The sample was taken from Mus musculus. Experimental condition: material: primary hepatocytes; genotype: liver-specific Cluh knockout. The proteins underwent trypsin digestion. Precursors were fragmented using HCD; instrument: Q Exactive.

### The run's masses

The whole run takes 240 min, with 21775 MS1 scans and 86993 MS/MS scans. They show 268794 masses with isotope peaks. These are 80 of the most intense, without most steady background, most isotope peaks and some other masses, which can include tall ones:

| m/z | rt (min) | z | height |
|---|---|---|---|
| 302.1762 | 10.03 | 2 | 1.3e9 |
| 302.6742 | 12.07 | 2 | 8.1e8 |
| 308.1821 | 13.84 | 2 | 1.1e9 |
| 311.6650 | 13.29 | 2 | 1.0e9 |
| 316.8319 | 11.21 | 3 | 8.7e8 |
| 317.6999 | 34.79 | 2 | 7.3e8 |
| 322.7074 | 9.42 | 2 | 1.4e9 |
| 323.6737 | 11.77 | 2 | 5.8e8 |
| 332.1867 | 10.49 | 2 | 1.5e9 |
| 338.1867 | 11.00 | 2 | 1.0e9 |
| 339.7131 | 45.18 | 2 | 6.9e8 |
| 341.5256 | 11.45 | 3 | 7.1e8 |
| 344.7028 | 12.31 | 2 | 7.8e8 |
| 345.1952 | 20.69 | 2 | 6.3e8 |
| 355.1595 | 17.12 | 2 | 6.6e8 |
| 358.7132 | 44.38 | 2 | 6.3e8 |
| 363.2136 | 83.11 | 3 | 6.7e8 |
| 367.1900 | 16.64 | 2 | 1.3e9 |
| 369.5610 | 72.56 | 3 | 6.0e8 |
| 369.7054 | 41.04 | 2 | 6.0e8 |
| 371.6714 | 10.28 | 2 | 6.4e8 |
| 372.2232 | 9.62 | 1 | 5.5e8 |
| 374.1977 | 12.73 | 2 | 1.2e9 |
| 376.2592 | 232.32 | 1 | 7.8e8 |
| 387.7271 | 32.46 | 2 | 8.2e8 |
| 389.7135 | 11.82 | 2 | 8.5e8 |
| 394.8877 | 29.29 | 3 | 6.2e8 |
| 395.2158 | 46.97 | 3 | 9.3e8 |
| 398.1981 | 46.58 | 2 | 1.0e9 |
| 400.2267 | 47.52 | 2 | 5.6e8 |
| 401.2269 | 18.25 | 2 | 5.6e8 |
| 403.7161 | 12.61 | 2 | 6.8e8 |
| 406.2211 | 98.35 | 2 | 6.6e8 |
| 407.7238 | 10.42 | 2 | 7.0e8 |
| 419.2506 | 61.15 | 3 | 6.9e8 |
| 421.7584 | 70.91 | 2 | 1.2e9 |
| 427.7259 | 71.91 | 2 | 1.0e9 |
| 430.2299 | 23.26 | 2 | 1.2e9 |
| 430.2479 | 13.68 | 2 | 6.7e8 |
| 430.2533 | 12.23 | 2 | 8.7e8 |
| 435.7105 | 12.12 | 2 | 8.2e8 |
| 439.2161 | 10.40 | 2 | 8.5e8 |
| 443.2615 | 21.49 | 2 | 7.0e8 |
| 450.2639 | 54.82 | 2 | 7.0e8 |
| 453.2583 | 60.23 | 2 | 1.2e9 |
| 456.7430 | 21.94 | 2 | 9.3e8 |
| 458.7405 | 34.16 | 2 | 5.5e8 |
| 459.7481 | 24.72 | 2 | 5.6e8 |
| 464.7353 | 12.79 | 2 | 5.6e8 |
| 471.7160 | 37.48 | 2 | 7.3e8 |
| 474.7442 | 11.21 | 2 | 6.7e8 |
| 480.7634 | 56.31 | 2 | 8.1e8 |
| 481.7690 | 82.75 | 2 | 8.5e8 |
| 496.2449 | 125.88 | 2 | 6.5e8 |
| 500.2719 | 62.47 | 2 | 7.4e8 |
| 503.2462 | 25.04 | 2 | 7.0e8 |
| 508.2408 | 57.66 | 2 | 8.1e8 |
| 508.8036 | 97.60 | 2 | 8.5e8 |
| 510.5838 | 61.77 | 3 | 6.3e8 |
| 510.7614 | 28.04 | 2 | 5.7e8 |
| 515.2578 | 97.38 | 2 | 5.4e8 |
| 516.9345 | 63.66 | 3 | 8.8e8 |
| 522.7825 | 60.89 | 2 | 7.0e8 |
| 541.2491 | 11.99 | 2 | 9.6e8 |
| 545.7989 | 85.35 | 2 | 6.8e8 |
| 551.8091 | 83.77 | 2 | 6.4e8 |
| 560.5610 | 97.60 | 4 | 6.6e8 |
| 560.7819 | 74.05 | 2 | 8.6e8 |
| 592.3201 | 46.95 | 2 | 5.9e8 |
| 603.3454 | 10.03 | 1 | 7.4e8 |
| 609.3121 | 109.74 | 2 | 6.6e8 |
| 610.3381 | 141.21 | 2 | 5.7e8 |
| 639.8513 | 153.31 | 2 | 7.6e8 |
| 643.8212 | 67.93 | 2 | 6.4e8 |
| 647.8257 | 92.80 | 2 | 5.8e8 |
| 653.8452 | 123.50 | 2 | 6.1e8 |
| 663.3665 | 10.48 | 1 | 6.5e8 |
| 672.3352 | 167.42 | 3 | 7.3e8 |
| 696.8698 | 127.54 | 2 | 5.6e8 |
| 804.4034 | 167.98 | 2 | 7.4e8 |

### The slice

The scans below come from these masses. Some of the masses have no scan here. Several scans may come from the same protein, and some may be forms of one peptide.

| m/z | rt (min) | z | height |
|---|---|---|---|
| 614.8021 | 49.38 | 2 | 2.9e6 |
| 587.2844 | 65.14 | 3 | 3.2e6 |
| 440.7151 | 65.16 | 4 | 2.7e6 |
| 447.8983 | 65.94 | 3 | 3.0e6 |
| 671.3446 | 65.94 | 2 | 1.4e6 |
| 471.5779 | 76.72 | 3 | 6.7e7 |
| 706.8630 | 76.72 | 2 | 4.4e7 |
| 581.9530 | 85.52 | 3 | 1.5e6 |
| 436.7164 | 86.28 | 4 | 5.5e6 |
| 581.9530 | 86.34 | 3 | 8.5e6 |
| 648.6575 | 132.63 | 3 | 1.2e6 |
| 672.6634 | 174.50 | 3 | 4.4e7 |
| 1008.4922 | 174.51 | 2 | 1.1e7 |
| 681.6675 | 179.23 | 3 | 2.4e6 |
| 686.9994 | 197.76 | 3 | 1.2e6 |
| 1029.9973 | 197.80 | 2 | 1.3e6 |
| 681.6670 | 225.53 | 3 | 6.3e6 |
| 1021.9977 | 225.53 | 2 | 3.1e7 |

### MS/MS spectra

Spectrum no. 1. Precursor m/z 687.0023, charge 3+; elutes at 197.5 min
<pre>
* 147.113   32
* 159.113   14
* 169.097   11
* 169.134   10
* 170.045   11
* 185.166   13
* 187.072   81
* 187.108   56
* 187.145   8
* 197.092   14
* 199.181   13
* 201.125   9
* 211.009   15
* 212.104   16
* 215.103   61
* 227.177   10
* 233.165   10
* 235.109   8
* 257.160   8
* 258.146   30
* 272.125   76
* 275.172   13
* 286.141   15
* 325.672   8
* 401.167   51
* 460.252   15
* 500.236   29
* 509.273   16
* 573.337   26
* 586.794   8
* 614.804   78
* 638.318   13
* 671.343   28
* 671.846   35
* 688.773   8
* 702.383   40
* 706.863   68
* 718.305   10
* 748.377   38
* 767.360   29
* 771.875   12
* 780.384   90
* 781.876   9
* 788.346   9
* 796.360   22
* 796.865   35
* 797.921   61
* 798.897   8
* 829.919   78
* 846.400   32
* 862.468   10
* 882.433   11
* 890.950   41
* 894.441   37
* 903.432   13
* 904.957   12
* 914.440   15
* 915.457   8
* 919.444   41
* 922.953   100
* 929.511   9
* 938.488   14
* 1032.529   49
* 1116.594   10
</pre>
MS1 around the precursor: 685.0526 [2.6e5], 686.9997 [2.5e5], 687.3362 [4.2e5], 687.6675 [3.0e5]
Rank 1: (+27.99)-SVGEVM(+15.99)AIGRTFEESFQK
Confidence: 0.65
Not ruled out: S(+27.99)VGEVM(+15.99)AIGRTFEESFQK [0.20]
Assignments, taking the likeliest candidate: y_16^2 = 922.953, y_13^2 = 780.384, internal GE = 187.072, y_10^2 = 614.804, y_14^2 = 829.919, b_3 = 272.125, y_12^2 = 706.863, b_2 = 215.103, y_14-CH4SO^2 = 797.921, a_2 = 187.108, b_4 = 401.167, y_16-CH4SO^2 = 890.950, y_15^2 = 894.441, y_11^2 13C = 671.846, y_1 = 147.113, y_2-NH3 = 258.146, y_6 = 767.360, b_5 = 500.236, y_11^2 = 671.343, y_4 = 509.273, internal VGE = 286.141, y_7 = 914.440, b_2-H2O = 197.092, y_5 = 638.318, y_2 = 275.172, y_13-NH3^2 = 771.875, b_7 = 718.305, internal SF = 235.109, y_2-H2O = 257.160

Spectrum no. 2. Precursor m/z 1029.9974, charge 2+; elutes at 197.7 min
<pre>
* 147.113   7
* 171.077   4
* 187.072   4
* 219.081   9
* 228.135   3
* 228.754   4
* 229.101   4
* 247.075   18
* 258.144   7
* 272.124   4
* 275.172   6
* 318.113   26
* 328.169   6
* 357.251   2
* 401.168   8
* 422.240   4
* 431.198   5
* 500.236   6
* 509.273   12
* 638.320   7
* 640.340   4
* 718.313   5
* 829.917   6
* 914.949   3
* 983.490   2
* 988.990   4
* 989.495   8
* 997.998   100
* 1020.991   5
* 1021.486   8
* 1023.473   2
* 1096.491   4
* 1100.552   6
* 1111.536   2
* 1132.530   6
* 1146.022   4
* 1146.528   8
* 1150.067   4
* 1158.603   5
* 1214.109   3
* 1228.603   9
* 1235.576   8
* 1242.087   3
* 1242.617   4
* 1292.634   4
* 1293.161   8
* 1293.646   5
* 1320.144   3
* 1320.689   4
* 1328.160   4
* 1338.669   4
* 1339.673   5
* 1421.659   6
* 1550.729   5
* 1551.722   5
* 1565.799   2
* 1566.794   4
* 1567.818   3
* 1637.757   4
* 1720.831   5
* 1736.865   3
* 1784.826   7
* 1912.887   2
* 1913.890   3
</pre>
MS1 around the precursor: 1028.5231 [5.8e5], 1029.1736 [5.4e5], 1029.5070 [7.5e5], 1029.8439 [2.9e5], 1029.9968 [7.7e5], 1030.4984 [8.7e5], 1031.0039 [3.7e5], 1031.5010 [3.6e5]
Rank 1: (+27.99)-SVGEVM(+15.99)AIGRTFEESFQK
Confidence: 0.85
Not ruled out: S(+27.99)VGEVM(+15.99)AIGRTFEESFQK [0.05]
Assignments, taking the likeliest candidate: precursor-CH4SO^2 = 997.998, y_4 = 509.273, y_10 = 1228.603, precursor-NH3^2 = 1021.486, b_4 = 401.168, y_1 = 147.113, b_16 = 1784.826, y_5 = 638.320, y_2-NH3 = 258.144, y_14^2 = 829.917, b_13 = 1421.659, y_2 = 275.172, b_5 = 500.236, b_14 13C = 1551.722, precursor-H2O^2 = 1020.991, b_7 = 718.313, b_12 13C = 1293.646, b_14 = 1550.729, b_16-CH4SO = 1720.831, b_12 = 1292.634, y_3 = 422.240, b_15 = 1637.757, b_3 = 272.124, b_17 13C = 1913.890, b_17 = 1912.887

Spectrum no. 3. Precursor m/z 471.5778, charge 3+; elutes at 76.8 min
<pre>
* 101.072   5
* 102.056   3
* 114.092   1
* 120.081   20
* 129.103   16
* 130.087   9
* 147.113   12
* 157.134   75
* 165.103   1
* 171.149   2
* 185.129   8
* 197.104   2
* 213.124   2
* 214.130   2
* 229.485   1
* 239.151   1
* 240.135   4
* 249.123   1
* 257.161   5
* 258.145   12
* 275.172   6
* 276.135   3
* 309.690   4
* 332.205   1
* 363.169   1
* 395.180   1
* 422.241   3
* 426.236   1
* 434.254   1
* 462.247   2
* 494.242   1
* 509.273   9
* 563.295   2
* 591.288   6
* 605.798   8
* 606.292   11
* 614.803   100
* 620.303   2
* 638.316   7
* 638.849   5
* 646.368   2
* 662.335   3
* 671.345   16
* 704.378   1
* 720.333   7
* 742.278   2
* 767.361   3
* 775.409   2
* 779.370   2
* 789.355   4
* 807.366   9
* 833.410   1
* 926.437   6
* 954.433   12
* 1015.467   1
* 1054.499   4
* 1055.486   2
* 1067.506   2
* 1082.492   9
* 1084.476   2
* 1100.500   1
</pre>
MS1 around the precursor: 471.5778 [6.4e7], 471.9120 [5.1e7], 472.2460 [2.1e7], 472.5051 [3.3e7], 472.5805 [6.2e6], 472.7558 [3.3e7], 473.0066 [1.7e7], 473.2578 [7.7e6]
Relative to scan 2, this peptide measures about 646.27 Da lighter. Recurring here: that scan's y_1, y_2, y_3, y_4 and y_5. Shifted by that mass: that scan's b_12 to 646.368 (b_6 here).
Rank 1: AIGRTFEESFQK
Confidence: 0.99
Not ruled out: n/a
Assignments: y_10^2 = 614.803, a_2 = 157.134, imm F = 120.081, y_11^2 = 671.345, y_1-H2O = 129.103, y_1 = 147.113, y_2-NH3 = 258.145, y_10-NH3^2 = 606.292, y_4 = 509.273, y_1-NH3 = 130.087, b_2 = 185.129, y_10-H2O^2 = 605.798, y_5 = 638.316, y_2 = 275.172, y_2-H2O = 257.161, imm Q = 101.072, imm E = 102.056, y_3 = 422.241, internal FQ = 276.135, y_6 = 767.361, y_11-H2O^2 = 662.335, b_7 = 775.409, internal GR = 214.130, internal GRTF = 462.247, b_6 = 646.368, y_5-H2O = 620.303, y_8 = 1015.467, internal TF = 249.123, internal SFQ = 363.169

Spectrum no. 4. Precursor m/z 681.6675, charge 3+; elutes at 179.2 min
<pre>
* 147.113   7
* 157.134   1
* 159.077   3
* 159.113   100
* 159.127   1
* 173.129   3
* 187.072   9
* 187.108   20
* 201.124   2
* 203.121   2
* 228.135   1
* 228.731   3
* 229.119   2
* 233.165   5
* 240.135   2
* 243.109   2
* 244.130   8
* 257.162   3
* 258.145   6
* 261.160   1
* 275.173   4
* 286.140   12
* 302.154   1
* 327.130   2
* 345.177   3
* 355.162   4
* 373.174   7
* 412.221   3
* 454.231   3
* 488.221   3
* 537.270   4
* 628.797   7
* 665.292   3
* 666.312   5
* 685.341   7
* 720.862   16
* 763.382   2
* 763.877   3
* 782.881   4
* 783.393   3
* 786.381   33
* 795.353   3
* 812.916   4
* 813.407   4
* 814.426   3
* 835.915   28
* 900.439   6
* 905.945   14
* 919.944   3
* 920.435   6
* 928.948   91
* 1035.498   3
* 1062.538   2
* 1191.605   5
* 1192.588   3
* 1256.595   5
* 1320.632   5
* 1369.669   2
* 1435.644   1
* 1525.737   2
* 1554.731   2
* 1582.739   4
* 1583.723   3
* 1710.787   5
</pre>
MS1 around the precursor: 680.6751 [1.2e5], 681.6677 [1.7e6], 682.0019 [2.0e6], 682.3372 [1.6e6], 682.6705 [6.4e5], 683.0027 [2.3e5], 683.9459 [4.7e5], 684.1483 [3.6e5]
Rank 1: SVGEVMAIGRTFEES(+27.99)FQK
Confidence: 0.90
Not ruled out: n/a
Assignments: a_2 = 159.113, y_16^2 = 928.948, y_13^2 = 786.381, y_14^2 = 835.915, b_2 = 187.108, y_12^2 = 720.862, internal VGE = 286.140, internal GE = 187.072, b_3 = 244.130, y_10^2 = 628.797, b_4 = 373.174, y_11^2 = 685.341, y_1 = 147.113, y_2-NH3 = 258.145, y_15^2 = 900.439, y_16-NH3^2 = 920.435, y_10 = 1256.595, y_5 = 666.312, y_2 = 275.173, y_4 = 537.270, b_4-H2O = 355.162, internal GE-CO = 159.077, a_4 = 345.177, y_2-H2O = 257.162, y_16-H2O^2 = 919.944, b_5-H2O = 454.231, y_6 = 795.353, internal EV-CO = 201.124, internal EV = 229.119, y_11 = 1369.669, y_13-NH3 = 1554.731, internal VMA = 302.154

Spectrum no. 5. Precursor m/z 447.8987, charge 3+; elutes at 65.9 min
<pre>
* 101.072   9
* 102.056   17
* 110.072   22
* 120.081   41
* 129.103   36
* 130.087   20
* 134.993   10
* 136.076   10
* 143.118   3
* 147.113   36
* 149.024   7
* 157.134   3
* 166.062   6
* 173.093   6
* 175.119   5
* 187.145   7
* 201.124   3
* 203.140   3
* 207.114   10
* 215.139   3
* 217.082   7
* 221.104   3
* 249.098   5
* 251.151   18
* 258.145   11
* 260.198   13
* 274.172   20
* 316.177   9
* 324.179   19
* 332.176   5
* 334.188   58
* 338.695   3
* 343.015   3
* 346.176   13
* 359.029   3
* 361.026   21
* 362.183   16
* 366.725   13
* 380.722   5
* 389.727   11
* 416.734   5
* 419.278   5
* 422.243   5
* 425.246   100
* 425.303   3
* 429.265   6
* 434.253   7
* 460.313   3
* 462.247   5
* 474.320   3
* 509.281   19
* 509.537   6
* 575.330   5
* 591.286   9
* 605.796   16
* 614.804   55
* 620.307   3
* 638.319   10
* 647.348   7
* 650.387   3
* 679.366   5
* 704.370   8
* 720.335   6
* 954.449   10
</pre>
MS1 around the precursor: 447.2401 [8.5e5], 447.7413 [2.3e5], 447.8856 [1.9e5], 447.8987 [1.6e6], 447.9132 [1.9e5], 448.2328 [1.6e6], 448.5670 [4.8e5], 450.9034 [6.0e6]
Relative to scan 3, this peptide measures about 71.04 Da lighter. The peaks in common include that scan's y_1, y_3, y_4, y_5 and y_10^2. Moved by the same mass: that scan's b_6 to 575.330 (b_5 here), b_7 to 704.370 (b_6 here).
Rank 1: IGRTFEESFQK
Confidence: 0.99
Not ruled out: n/a
Assignments: y_10^2 = 614.804, imm F = 120.081, y_1-H2O = 129.103, y_1 = 147.113, y_1-NH3 = 130.087, y_4 = 509.281, imm E = 102.056, y_10-H2O^2 = 605.796, y_2-NH3 = 258.145, y_5 = 638.319, imm Q = 101.072, b_6 = 704.370, b_5 = 575.330, internal GRTF = 462.247, y_3 = 422.243, y_5-H2O = 620.307, a_2 = 143.118

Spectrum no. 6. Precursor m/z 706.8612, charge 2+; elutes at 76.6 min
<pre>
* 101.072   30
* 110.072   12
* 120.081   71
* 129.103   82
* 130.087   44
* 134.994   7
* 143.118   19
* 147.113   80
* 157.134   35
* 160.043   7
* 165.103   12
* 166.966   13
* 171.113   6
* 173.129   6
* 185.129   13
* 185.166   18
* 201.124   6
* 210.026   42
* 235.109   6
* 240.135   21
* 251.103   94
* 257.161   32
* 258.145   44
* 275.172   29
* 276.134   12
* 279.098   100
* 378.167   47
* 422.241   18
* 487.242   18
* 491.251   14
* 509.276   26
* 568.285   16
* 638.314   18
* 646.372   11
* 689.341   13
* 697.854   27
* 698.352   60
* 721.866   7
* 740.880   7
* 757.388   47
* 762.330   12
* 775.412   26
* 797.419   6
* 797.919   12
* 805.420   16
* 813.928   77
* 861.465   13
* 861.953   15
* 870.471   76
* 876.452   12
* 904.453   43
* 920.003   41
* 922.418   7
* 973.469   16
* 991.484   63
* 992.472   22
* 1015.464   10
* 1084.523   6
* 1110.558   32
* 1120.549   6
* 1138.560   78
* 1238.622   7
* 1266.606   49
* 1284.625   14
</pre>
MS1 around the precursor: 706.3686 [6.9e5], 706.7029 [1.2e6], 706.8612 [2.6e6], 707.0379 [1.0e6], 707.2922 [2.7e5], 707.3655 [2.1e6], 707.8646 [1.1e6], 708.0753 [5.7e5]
Same neutral mass as scan 3, in a different charge state and at about the same time. The peaks in common include that scan's b_6, b_7, y_1, y_2, y_3, y_4, y_5 and y_8.
Rank 1: AIGRTFEESFQK
Confidence: 0.99
Not ruled out: n/a
Assignments: y_1-H2O = 129.103, y_1 = 147.113, b_10 = 1138.560, imm F = 120.081, b_9 = 991.484, precursor-NH3^2 = 698.352, b_11 = 1266.606, internal TFE = 378.167, y_1-NH3 = 130.087, y_2-NH3 = 258.145, b_8 = 904.453, a_2 = 157.134, y_2-H2O = 257.161, a_10 = 1110.558, imm Q = 101.072, y_2 = 275.172, precursor-H2O^2 = 697.854, y_4 = 509.276, b_7 = 775.412, internal IG-CO = 143.118, y_5 = 638.314, y_3 = 422.241, b_9-H2O^2 = 487.242, b_9-H2O = 973.469, b_2 = 185.129, a_8 = 876.452, internal FQ = 276.134, b_6 = 646.372, y_8 = 1015.464, a_11 = 1238.622, internal IG = 171.113, internal SF = 235.109, b_10-H2O = 1120.549

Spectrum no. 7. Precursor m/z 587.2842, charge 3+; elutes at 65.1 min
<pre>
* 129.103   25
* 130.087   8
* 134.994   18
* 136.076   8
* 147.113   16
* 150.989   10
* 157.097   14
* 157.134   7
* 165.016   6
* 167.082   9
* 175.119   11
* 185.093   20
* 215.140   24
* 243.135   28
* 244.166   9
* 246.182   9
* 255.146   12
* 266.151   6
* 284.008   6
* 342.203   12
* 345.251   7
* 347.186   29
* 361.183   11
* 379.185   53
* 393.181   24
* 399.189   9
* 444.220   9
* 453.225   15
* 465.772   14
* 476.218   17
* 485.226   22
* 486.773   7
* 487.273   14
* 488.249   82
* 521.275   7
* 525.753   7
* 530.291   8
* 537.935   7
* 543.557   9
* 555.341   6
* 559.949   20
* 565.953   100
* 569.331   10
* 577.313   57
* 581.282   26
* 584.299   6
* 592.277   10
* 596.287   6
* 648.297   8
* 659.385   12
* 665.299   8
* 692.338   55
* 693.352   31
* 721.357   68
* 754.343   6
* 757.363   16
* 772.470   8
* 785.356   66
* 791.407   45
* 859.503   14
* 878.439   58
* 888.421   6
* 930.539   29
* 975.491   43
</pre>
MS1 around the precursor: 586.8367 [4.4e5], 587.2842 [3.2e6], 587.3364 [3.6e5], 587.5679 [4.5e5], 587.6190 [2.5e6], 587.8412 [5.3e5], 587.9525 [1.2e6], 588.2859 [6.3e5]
Rank 1: ALRM(+15.99)C(+57.02)HPSVDGFTPR
Confidence: 0.99
Not ruled out: n/a
Assignments: precursor-CH4SO^3 = 565.953, y_9^2 = 488.249, b_6-CH4SO = 721.357, b_6 = 785.356, y_8 = 878.439, y_5 = 577.313, y_6 = 692.338, y_7 = 791.407, y_9 = 975.491, precursor-H2O^3 = 581.282, b_6^2 = 393.181, b_8^2 = 485.226, internal PS = 185.093, b_8-H2O^2 = 476.218, a_6 = 757.363, internal PS-CO = 157.097, y_2-NH3 = 255.146, y_1 = 175.119, b_10^2 = 592.277, internal PSVD = 399.189, internal PS-H2O = 167.082, b_5 = 648.297, b_9-H2O^2 = 525.753, a_2 = 157.134, b_5-CH4SO = 584.299

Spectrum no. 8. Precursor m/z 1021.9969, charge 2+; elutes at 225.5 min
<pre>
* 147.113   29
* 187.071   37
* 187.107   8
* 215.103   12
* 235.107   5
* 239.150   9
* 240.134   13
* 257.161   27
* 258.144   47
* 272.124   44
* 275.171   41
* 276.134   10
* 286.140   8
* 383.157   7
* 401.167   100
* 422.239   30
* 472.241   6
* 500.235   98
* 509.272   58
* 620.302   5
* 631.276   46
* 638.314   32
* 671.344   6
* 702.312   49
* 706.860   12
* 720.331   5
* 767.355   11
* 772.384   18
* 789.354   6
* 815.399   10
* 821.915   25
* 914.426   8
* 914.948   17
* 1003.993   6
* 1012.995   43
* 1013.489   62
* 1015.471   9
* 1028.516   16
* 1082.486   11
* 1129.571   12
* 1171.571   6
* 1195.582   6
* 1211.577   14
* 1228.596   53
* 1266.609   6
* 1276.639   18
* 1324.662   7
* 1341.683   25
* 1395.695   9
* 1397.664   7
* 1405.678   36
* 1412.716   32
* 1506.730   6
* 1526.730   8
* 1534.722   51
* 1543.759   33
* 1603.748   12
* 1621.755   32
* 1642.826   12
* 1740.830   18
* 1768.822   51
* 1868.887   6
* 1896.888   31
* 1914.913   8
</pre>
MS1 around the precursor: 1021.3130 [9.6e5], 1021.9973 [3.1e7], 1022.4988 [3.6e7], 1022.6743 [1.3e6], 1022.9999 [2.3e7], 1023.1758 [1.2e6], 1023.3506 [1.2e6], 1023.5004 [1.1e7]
Relative to scan 2, the neutral mass is about 16.00 Da lighter. The peaks in common include that scan's b_4, b_5, y_1, y_2, y_3, y_4, y_5 and y_10. Shifted by that mass: that scan's b_7 to 702.312, b_12 to 1276.639, b_13 to 1405.678, b_14 to 1534.722, b_15 to 1621.755.
Rank 1: (+27.99)-SVGEVMAIGRTFEESFQK
Confidence: 0.85
Not ruled out: n/a
Assignments: b_4 = 401.167, b_5 = 500.235, precursor-NH3^2 = 1013.489, y_4 = 509.272, y_10 = 1228.596, b_14 = 1534.722, b_16 = 1768.822, b_7 = 702.312, y_2-NH3 = 258.144, b_6 = 631.276, b_3 = 272.124, precursor-H2O^2 = 1012.995, y_2 = 275.171, internal GE = 187.071, b_13 = 1405.678, y_13 = 1543.759, b_15 = 1621.755, y_12 = 1412.716, y_5 = 638.314, b_17 = 1896.888, y_3 = 422.239, y_1 = 147.113, y_2-H2O = 257.161, y_14^2 = 821.915, y_11 = 1341.683, a_16 = 1740.830, y_13^2 = 772.384, b_12 = 1276.639, y_16^2 = 914.948, b_10 = 1028.516, y_10-NH3 = 1211.577, b_15-H2O = 1603.748, y_12^2 = 706.860, b_11 = 1129.571, b_2 = 215.103, y_14 = 1642.826, y_6 = 767.355, internal FQ = 276.134, b_8 = 815.399, y_8 = 1015.471, y_12-NH3 = 1395.695, internal VGE = 286.140, y_13-NH3 = 1526.730, a_2 = 187.107, y_7 = 914.426, b_4-H2O = 383.157, y_11-NH3 = 1324.662, a_5 = 472.241, a_14 = 1506.730, y_11^2 = 671.344, a_17 = 1868.887, y_9 = 1171.571, internal SF = 235.107, y_5-H2O = 620.302

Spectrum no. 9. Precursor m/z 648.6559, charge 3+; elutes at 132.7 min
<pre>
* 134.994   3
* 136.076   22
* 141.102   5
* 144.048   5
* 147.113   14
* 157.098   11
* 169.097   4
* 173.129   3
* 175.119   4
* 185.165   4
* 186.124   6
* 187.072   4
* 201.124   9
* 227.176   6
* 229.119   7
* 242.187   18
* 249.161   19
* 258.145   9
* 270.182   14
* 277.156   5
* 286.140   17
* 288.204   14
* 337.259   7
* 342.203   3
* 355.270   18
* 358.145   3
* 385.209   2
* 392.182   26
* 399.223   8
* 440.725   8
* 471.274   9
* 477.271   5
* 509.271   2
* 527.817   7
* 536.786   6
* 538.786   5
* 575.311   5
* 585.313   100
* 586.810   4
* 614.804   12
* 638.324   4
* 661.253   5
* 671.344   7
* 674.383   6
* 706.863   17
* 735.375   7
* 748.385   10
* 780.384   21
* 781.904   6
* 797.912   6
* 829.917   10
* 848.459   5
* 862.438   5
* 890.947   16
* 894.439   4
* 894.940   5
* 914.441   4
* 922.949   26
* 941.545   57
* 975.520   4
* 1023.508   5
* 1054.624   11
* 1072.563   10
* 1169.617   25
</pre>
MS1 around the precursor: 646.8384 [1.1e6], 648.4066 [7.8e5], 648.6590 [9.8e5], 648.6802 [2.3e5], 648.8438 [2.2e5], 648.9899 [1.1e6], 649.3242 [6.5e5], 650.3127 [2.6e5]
Against scan 2, this peptide measures about 115.03 Da lighter. The peaks in common include scan 2's y_1, y_4 and y_14^2. Shifted by that mass: that scan's b_4 to 286.140 (b_3 here), b_5 to 385.209 (b_4 here).
Rank 1: VGEVM(+15.99)AIGRTFEESFQK
Confidence: 0.99
Not ruled out: n/a
Assignments: y_16^2 = 922.949, y_13^2 = 780.384, y_12^2 = 706.863, b_3 = 286.140, y_16-CH4SO^2 = 890.947, y_1 = 147.113, y_10^2 = 614.804, b_2 = 157.098, y_13-CH4SO^2 = 748.385, y_14^2 = 829.917, a_3 = 258.145, y_11^2 = 671.344, y_14-CH4SO^2 = 797.912, y_15^2 13C = 894.940, y_15-CH4SO^2 = 862.438, y_15^2 = 894.439, b_4 = 385.209, y_4 = 509.271

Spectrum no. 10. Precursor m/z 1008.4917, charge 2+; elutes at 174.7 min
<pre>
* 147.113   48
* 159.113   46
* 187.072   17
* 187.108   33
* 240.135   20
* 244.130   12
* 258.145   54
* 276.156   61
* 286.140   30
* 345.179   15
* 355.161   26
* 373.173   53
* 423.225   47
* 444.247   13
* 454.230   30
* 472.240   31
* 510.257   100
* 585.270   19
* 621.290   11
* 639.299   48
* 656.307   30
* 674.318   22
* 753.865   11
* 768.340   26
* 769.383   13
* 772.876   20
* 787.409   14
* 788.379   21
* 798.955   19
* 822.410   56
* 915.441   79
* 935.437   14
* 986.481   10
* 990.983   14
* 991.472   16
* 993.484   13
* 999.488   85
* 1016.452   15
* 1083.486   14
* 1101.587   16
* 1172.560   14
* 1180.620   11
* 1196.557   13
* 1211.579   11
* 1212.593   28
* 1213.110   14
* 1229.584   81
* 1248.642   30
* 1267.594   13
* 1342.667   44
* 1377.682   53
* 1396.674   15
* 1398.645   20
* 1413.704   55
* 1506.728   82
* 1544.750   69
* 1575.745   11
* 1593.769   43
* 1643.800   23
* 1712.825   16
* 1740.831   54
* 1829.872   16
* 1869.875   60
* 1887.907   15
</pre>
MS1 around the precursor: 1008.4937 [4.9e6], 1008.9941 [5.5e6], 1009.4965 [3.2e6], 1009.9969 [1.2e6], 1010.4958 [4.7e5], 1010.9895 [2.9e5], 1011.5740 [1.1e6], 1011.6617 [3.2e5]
Against scan 4, this peptide measures about 27.01 Da lighter. Recurring here: scan 4's b_2, b_3, b_4 and y_1. Moved by the same mass: that scan's y_4 to 510.257, y_5 to 639.299, y_6 to 768.340, y_10 to 1229.584, y_11 to 1342.667.
Rank 1: SVGEVMAIGRTFEESFQ(+0.98)K
Confidence: 0.99
Not ruled out: n/a
Assignments: y_4 = 510.257, precursor-H2O^2 = 999.488, b_14 = 1506.728, y_10 = 1229.584, y_16^2 = 915.441, y_13 = 1544.750, y_2 = 276.156, b_17 = 1869.875, y_14^2 = 822.410, y_12 = 1413.704, y_2-H2O = 258.145, b_16 = 1740.831, b_13 = 1377.682, b_4 = 373.173, y_5 = 639.299, y_1 = 147.113, y_3 = 423.225, a_2 = 159.113, y_11 = 1342.667, b_15 = 1593.769, b_2 = 187.108, b_5 = 472.240, b_7-H2O = 656.307, b_5-H2O = 454.230, b_12 = 1248.642, internal VGE = 286.140, b_4-H2O = 355.161, y_6 = 768.340, y_14 = 1643.800, b_7 = 674.318, b_15-H2O^2 = 788.379, y_13^2 = 772.876, b_6-H2O = 585.270, internal GE = 187.072, a_16 = 1712.825, y_16 = 1829.872, y_8 = 1016.452, y_12-NH3 = 1396.674, a_4 = 345.179, b_8 = 787.409, y_9 = 1172.560, b_17^2 = 935.437, a_5 = 444.247, b_3 = 244.130, b_15-H2O = 1575.745, y_10-H2O = 1211.579, y_5-H2O = 621.290, b_14^2 = 753.865

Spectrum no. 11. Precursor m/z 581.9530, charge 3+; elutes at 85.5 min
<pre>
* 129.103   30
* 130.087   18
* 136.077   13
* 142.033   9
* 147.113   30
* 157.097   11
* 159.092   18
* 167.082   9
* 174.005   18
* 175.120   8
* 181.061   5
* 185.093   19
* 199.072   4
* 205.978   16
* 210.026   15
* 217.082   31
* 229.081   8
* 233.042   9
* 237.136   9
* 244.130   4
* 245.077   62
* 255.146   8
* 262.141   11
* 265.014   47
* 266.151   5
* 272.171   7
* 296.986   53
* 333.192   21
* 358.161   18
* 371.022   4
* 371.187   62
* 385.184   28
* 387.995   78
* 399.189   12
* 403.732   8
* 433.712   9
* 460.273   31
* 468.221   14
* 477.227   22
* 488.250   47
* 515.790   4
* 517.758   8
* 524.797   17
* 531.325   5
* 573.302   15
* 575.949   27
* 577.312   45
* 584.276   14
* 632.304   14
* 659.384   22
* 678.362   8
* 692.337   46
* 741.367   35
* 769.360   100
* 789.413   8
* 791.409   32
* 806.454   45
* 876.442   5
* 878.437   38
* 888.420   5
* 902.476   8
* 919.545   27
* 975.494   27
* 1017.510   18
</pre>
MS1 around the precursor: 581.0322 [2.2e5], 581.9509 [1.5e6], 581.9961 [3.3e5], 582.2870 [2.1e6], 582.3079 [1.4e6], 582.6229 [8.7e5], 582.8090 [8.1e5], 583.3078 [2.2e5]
Compared with scan 7, this peptide measures about 15.99 Da lighter. Shared peaks include that scan's y_1, y_5, y_6, y_7, y_8, y_9 and y_9^2. Shifted by that mass, divided by the ion's charge: that scan's b_5 to 632.304, b_6 to 769.360, b_6^2 to 385.184, b_8^2 to 477.227, b_10^2 to 584.276.
Rank 1: ALRMC(+57.02)HPSVDGFTPR
Confidence: 0.99
Not ruled out: n/a
Assignments: b_6 = 769.360, y_9^2 = 488.250, y_6 = 692.337, y_5 = 577.312, y_8 = 878.437, a_6 = 741.367, y_7 = 791.409, b_6^2 = 385.184, precursor-H2O^3 = 575.949, y_9 = 975.494, b_8^2 = 477.227, b_10^2 = 584.276, b_8-H2O^2 = 468.221, b_5 = 632.304, internal PSVD = 399.189, b_7^2 = 433.712, y_1 = 175.120, y_2-NH3 = 255.146, b_9-H2O^2 = 517.758, y_2 = 272.171

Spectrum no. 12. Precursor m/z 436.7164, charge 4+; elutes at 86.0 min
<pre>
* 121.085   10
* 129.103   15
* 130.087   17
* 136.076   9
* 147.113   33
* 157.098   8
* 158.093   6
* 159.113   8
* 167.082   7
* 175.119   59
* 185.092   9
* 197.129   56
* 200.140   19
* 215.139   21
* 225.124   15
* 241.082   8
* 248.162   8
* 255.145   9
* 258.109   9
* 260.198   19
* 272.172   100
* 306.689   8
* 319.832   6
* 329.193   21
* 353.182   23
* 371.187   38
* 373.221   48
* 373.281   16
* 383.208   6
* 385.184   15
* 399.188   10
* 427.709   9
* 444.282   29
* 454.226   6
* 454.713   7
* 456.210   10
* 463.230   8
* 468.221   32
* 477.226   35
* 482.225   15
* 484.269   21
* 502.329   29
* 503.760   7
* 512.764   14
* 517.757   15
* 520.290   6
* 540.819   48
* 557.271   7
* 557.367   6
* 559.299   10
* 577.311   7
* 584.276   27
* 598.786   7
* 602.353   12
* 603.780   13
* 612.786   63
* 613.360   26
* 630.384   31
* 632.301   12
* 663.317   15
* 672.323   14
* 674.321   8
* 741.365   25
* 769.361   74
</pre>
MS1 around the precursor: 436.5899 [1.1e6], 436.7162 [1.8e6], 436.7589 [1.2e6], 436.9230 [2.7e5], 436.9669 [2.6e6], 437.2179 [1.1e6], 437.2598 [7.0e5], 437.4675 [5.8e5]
Same neutral mass as scan 11, in a different charge state and at about the same time. Recurring here: scan 11's b_5, b_6, b_6^2, b_8^2, b_10^2, y_1, y_2 and y_5.
Rank 1: ALRMC(+57.02)HPSVDGFTPR
Confidence: 0.99
Not ruled out: n/a
Assignments: y_2 = 272.172, b_6 = 769.361, b_11^2 = 612.786, y_1 = 175.119, y_3 = 373.221, b_8^2 = 477.226, b_8-H2O^2 = 468.221, b_10^2 = 584.276, a_6 = 741.365, b_6^2 = 385.184, b_9-H2O^2 = 517.757, b_11-H2O^2 = 603.780, b_5 = 632.301, y_5-H2O = 559.299, internal PSVD = 399.188, internal PSVDG = 456.210, internal PS = 185.092, y_2-NH3 = 255.145, internal PS-CO = 157.098, y_6-H2O = 674.321, y_5 = 577.311, internal PS-H2O = 167.082, y_4 = 520.290, y_1-NH3 = 158.093

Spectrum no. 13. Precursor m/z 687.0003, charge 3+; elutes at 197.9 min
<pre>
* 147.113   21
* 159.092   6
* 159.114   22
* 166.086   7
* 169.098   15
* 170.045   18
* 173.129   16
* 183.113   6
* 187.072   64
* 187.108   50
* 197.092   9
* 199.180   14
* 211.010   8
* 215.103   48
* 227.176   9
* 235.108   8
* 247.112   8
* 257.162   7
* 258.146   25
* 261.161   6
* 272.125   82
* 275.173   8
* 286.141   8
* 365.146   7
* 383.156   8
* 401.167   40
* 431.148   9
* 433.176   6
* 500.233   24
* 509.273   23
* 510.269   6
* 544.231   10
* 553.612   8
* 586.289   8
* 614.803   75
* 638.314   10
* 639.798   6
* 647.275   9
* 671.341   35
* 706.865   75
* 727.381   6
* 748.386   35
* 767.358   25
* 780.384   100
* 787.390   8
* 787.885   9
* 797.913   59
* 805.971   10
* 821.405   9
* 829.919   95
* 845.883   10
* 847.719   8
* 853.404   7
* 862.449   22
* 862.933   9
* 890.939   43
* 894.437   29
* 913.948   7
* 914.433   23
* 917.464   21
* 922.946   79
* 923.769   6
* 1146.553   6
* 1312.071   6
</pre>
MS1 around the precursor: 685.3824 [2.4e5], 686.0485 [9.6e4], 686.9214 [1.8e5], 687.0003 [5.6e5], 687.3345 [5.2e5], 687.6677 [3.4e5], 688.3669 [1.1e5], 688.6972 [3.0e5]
Same neutral mass as scan 2, at another charge and at about the same time. Shared peaks include scan 2's b_3, b_4, b_5, y_1, y_2, y_4, y_5 and y_14^2.
Rank 1: (+27.99)-SVGEVM(+15.99)AIGRTFEESFQK
Confidence: 0.60
Not ruled out: S(+27.99)VGEVM(+15.99)AIGRTFEESFQK [0.25]
Assignments, taking the likeliest candidate: y_13^2 = 780.384, y_14^2 = 829.919, b_3 = 272.125, y_16^2 = 922.946, y_12^2 = 706.865, y_10^2 = 614.803, internal GE = 187.072, y_14-CH4SO^2 = 797.913, a_2 = 187.108, b_2 = 215.103, b_4 = 401.167, y_13-CH4SO^2 = 748.386, y_11^2 = 671.341, y_15^2 = 894.437, y_6 = 767.358, y_2-NH3 = 258.146, b_5 = 500.233, y_4 = 509.273, y_7 = 914.433, y_1 = 147.113, y_5 = 638.314, b_2-H2O = 197.092, y_14-NH3^2 = 821.405, b_6 = 647.275, internal VGE = 286.141, internal SF = 235.108, b_4-H2O = 383.156, y_9^2 = 586.289, internal VM(+15.99) = 247.112, y_2 = 275.173, y_16-H2O^2 = 913.948, y_2-H2O = 257.162, internal GEVM(+15.99) = 433.176

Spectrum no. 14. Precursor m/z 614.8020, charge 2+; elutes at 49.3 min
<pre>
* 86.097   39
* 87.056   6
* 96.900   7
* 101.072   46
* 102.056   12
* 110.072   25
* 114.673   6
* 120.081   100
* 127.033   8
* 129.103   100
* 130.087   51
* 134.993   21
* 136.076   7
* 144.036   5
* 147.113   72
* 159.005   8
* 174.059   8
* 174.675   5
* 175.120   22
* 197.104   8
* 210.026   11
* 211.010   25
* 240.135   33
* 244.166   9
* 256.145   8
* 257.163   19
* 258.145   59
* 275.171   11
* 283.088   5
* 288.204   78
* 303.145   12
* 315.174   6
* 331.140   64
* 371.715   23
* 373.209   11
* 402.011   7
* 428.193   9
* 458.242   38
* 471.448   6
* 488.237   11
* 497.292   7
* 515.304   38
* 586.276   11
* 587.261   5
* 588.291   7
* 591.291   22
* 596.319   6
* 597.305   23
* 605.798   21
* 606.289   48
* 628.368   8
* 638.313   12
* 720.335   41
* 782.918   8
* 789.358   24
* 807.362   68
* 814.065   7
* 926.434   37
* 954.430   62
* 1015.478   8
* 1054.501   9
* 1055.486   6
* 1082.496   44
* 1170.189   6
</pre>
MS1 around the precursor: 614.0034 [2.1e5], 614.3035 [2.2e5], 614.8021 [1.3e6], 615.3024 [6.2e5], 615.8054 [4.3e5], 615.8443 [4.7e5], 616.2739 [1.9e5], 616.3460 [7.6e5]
Against scan 5, this peptide measures about 113.08 Da lighter. The peaks in common include scan 5's y_1 and y_5. Shifted by that mass: scan 5's b_6 to 591.291 (b_5 here).
Rank 1: GRTFEESFQK
Confidence: 0.99
Not ruled out: n/a
Assignments: imm F = 120.081, y_1-H2O = 129.103, y_1 = 147.113, b_7 = 807.362, b_8 = 954.430, y_2-NH3 = 258.145, y_1-NH3 = 130.087, precursor-NH3^2 = 606.289, imm Q = 101.072, b_9 = 1082.496, b_6 = 720.335, a_8 = 926.434, b_7-H2O = 789.358, b_5 = 591.291, precursor-H2O^2 = 605.798, y_2-H2O = 257.163, y_5 = 638.313, imm E = 102.056, y_2 = 275.171, a_9 = 1054.501, b_2-NH3 = 197.104, y_8 = 1015.478, b_3 = 315.174

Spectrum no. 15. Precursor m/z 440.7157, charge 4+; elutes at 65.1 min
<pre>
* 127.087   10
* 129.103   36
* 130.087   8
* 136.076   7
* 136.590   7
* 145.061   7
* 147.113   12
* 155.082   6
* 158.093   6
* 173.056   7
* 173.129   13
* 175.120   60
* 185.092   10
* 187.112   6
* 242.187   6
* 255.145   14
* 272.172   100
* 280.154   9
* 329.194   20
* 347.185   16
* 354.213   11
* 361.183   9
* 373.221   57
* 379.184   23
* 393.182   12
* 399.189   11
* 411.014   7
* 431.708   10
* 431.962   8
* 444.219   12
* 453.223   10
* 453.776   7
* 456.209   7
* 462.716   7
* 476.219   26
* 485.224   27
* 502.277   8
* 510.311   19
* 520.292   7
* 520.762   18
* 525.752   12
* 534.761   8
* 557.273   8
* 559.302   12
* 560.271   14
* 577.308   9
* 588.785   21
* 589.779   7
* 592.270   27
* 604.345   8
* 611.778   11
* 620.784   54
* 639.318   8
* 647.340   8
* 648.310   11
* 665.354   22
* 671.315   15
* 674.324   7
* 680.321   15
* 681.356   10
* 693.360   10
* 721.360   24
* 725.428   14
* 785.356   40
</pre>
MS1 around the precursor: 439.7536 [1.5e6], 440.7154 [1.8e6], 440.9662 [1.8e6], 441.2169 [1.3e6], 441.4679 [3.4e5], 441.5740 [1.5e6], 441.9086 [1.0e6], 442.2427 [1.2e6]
Same neutral mass as scan 7, in a different charge state and at about the same time. The peaks in common include that scan's b_6, b_6^2, b_8^2, b_10^2, y_1 and y_5.
Rank 1: ALRM(+15.99)C(+57.02)HPSVDGFTPR
Confidence: 0.99
Not ruled out: n/a
Assignments: y_2 = 272.172, y_1 = 175.120, y_3 = 373.221, b_11^2 = 620.784, b_6 = 785.356, b_8^2 = 485.224, b_10^2 = 592.270, b_8-H2O^2 = 476.219, b_6-CH4SO = 721.360, y_2-NH3 = 255.145, b_9-H2O^2 = 525.752, b_6^2 = 393.182, y_5-H2O = 559.302, b_11-H2O^2 = 611.778, internal PSVD = 399.189, internal PS = 185.092, y_5-H2O^2 = 280.154, y_5 = 577.308, b_9^2 = 534.761, y_4-H2O = 502.277, internal DG = 173.056, internal PSVDG = 456.209, y_4 = 520.292, y_6-H2O = 674.324, internal DG-CO = 145.061, y_2^2 = 136.590, y_1-NH3 = 158.093, y_3^2 = 187.112

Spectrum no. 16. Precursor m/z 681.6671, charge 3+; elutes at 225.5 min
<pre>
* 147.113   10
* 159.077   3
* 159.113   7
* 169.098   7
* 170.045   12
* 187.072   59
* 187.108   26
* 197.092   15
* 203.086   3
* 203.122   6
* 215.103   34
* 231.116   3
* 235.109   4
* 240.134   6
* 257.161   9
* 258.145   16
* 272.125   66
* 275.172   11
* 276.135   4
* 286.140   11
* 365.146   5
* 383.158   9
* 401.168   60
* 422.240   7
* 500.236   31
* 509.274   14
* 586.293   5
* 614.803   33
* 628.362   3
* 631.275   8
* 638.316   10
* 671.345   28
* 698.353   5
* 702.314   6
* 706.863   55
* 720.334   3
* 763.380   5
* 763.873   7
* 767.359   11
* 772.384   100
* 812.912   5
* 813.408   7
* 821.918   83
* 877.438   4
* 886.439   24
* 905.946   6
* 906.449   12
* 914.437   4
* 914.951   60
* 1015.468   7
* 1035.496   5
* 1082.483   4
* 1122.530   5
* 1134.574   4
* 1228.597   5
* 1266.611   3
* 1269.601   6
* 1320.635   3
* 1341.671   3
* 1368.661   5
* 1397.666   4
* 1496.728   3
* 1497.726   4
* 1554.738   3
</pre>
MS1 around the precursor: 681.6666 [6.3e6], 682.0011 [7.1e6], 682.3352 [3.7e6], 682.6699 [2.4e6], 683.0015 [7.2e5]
Same neutral mass as scan 8, at another charge and at about the same time. Recurring here: that scan's y_8, y_10, y_11, y_11^2, y_12^2, y_13^2, y_14^2 and y_16^2.
Rank 1: (+27.99)-SVGEVMAIGRTFEESFQK
Confidence: 0.80
Not ruled out: S(+27.99)VGEVMAIGRTFEESFQK [0.05]
Assignments, taking the likeliest candidate: y_13^2 = 772.384, y_14^2 = 821.918, b_3 = 272.125, y_16^2 = 914.951, b_4 = 401.168, internal GE = 187.072, y_12^2 = 706.863, b_2 = 215.103, y_10^2 = 614.803, b_5 = 500.236, y_11^2 = 671.345, a_2 = 187.108, y_15^2 = 886.439, y_2-NH3 = 258.145, b_2-H2O = 197.092, y_4 = 509.274, y_16-H2O^2 13C = 906.449, internal VGE = 286.140, y_2 = 275.172, y_6 = 767.359, y_1 = 147.113, y_5 = 638.316, b_4-H2O = 383.158, y_2-H2O = 257.161, b_6 = 631.275, y_3 = 422.240, y_13-NH3^2 = 763.873, y_14-NH3^2 = 813.408, y_8 = 1015.468, internal VM-CO = 203.122, b_7 = 702.314, y_16-H2O^2 = 905.946, y_12-NH3^2 = 698.353, y_9^2 = 586.293, y_13-H2O^2 = 763.380, y_10 = 1228.597, y_14-H2O^2 = 812.912, y_15-H2O^2 = 877.438, internal SF = 235.109, internal FQ = 276.135, internal GE-CO = 159.077, y_11 = 1341.671, internal MA = 203.086, internal VM = 231.116

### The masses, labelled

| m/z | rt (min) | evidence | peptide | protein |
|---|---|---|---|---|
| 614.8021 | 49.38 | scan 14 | GRTFEESFQK | Cps1 |
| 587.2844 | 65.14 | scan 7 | ALRM(+15.99)C(+57.02)HPSVDGFTPR | Cps1 |
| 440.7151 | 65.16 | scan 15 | ALRM(+15.99)C(+57.02)HPSVDGFTPR | Cps1 |
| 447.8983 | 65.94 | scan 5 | IGRTFEESFQK | Cps1 |
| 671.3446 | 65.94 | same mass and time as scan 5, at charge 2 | IGRTFEESFQK | Cps1 |
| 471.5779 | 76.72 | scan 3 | AIGRTFEESFQK | Cps1 |
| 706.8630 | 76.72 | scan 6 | AIGRTFEESFQK | Cps1 |
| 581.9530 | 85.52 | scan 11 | ALRMC(+57.02)HPSVDGFTPR | Cps1 |
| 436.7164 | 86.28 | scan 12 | ALRMC(+57.02)HPSVDGFTPR | Cps1 |
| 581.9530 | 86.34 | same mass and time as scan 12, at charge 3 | ALRMC(+57.02)HPSVDGFTPR | Cps1 |
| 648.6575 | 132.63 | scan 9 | VGEVM(+15.99)AIGRTFEESFQK | Cps1 |
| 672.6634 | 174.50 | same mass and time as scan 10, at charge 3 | SVGEVMAIGRTFEESFQ(+0.98)K | Cps1 |
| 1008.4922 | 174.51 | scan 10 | SVGEVMAIGRTFEESFQ(+0.98)K | Cps1 |
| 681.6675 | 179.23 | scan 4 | SVGEVMAIGRTFEES(+27.99)FQK | Cps1 |
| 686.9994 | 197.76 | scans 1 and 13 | (+27.99)-SVGEVM(+15.99)AIGRTFEESFQK (site uncertain) | Cps1 |
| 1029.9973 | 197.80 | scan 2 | (+27.99)-SVGEVM(+15.99)AIGRTFEESFQK (site uncertain) | Cps1 |
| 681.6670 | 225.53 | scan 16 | (+27.99)-SVGEVMAIGRTFEESFQK (site uncertain) | Cps1 |
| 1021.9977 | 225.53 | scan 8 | (+27.99)-SVGEVMAIGRTFEESFQK | Cps1 |

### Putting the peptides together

- Scans 1, 2, 3, 4, 5, 6, 7, 8, 9, 10, 11, 12, 13, 14, 15 and 16: 6 peptides of Carbamoyl-phosphate synthase [ammonia], mitochondrial (Cps1, Q8C196). These scans cover residues 794-826 of its 1500 residues.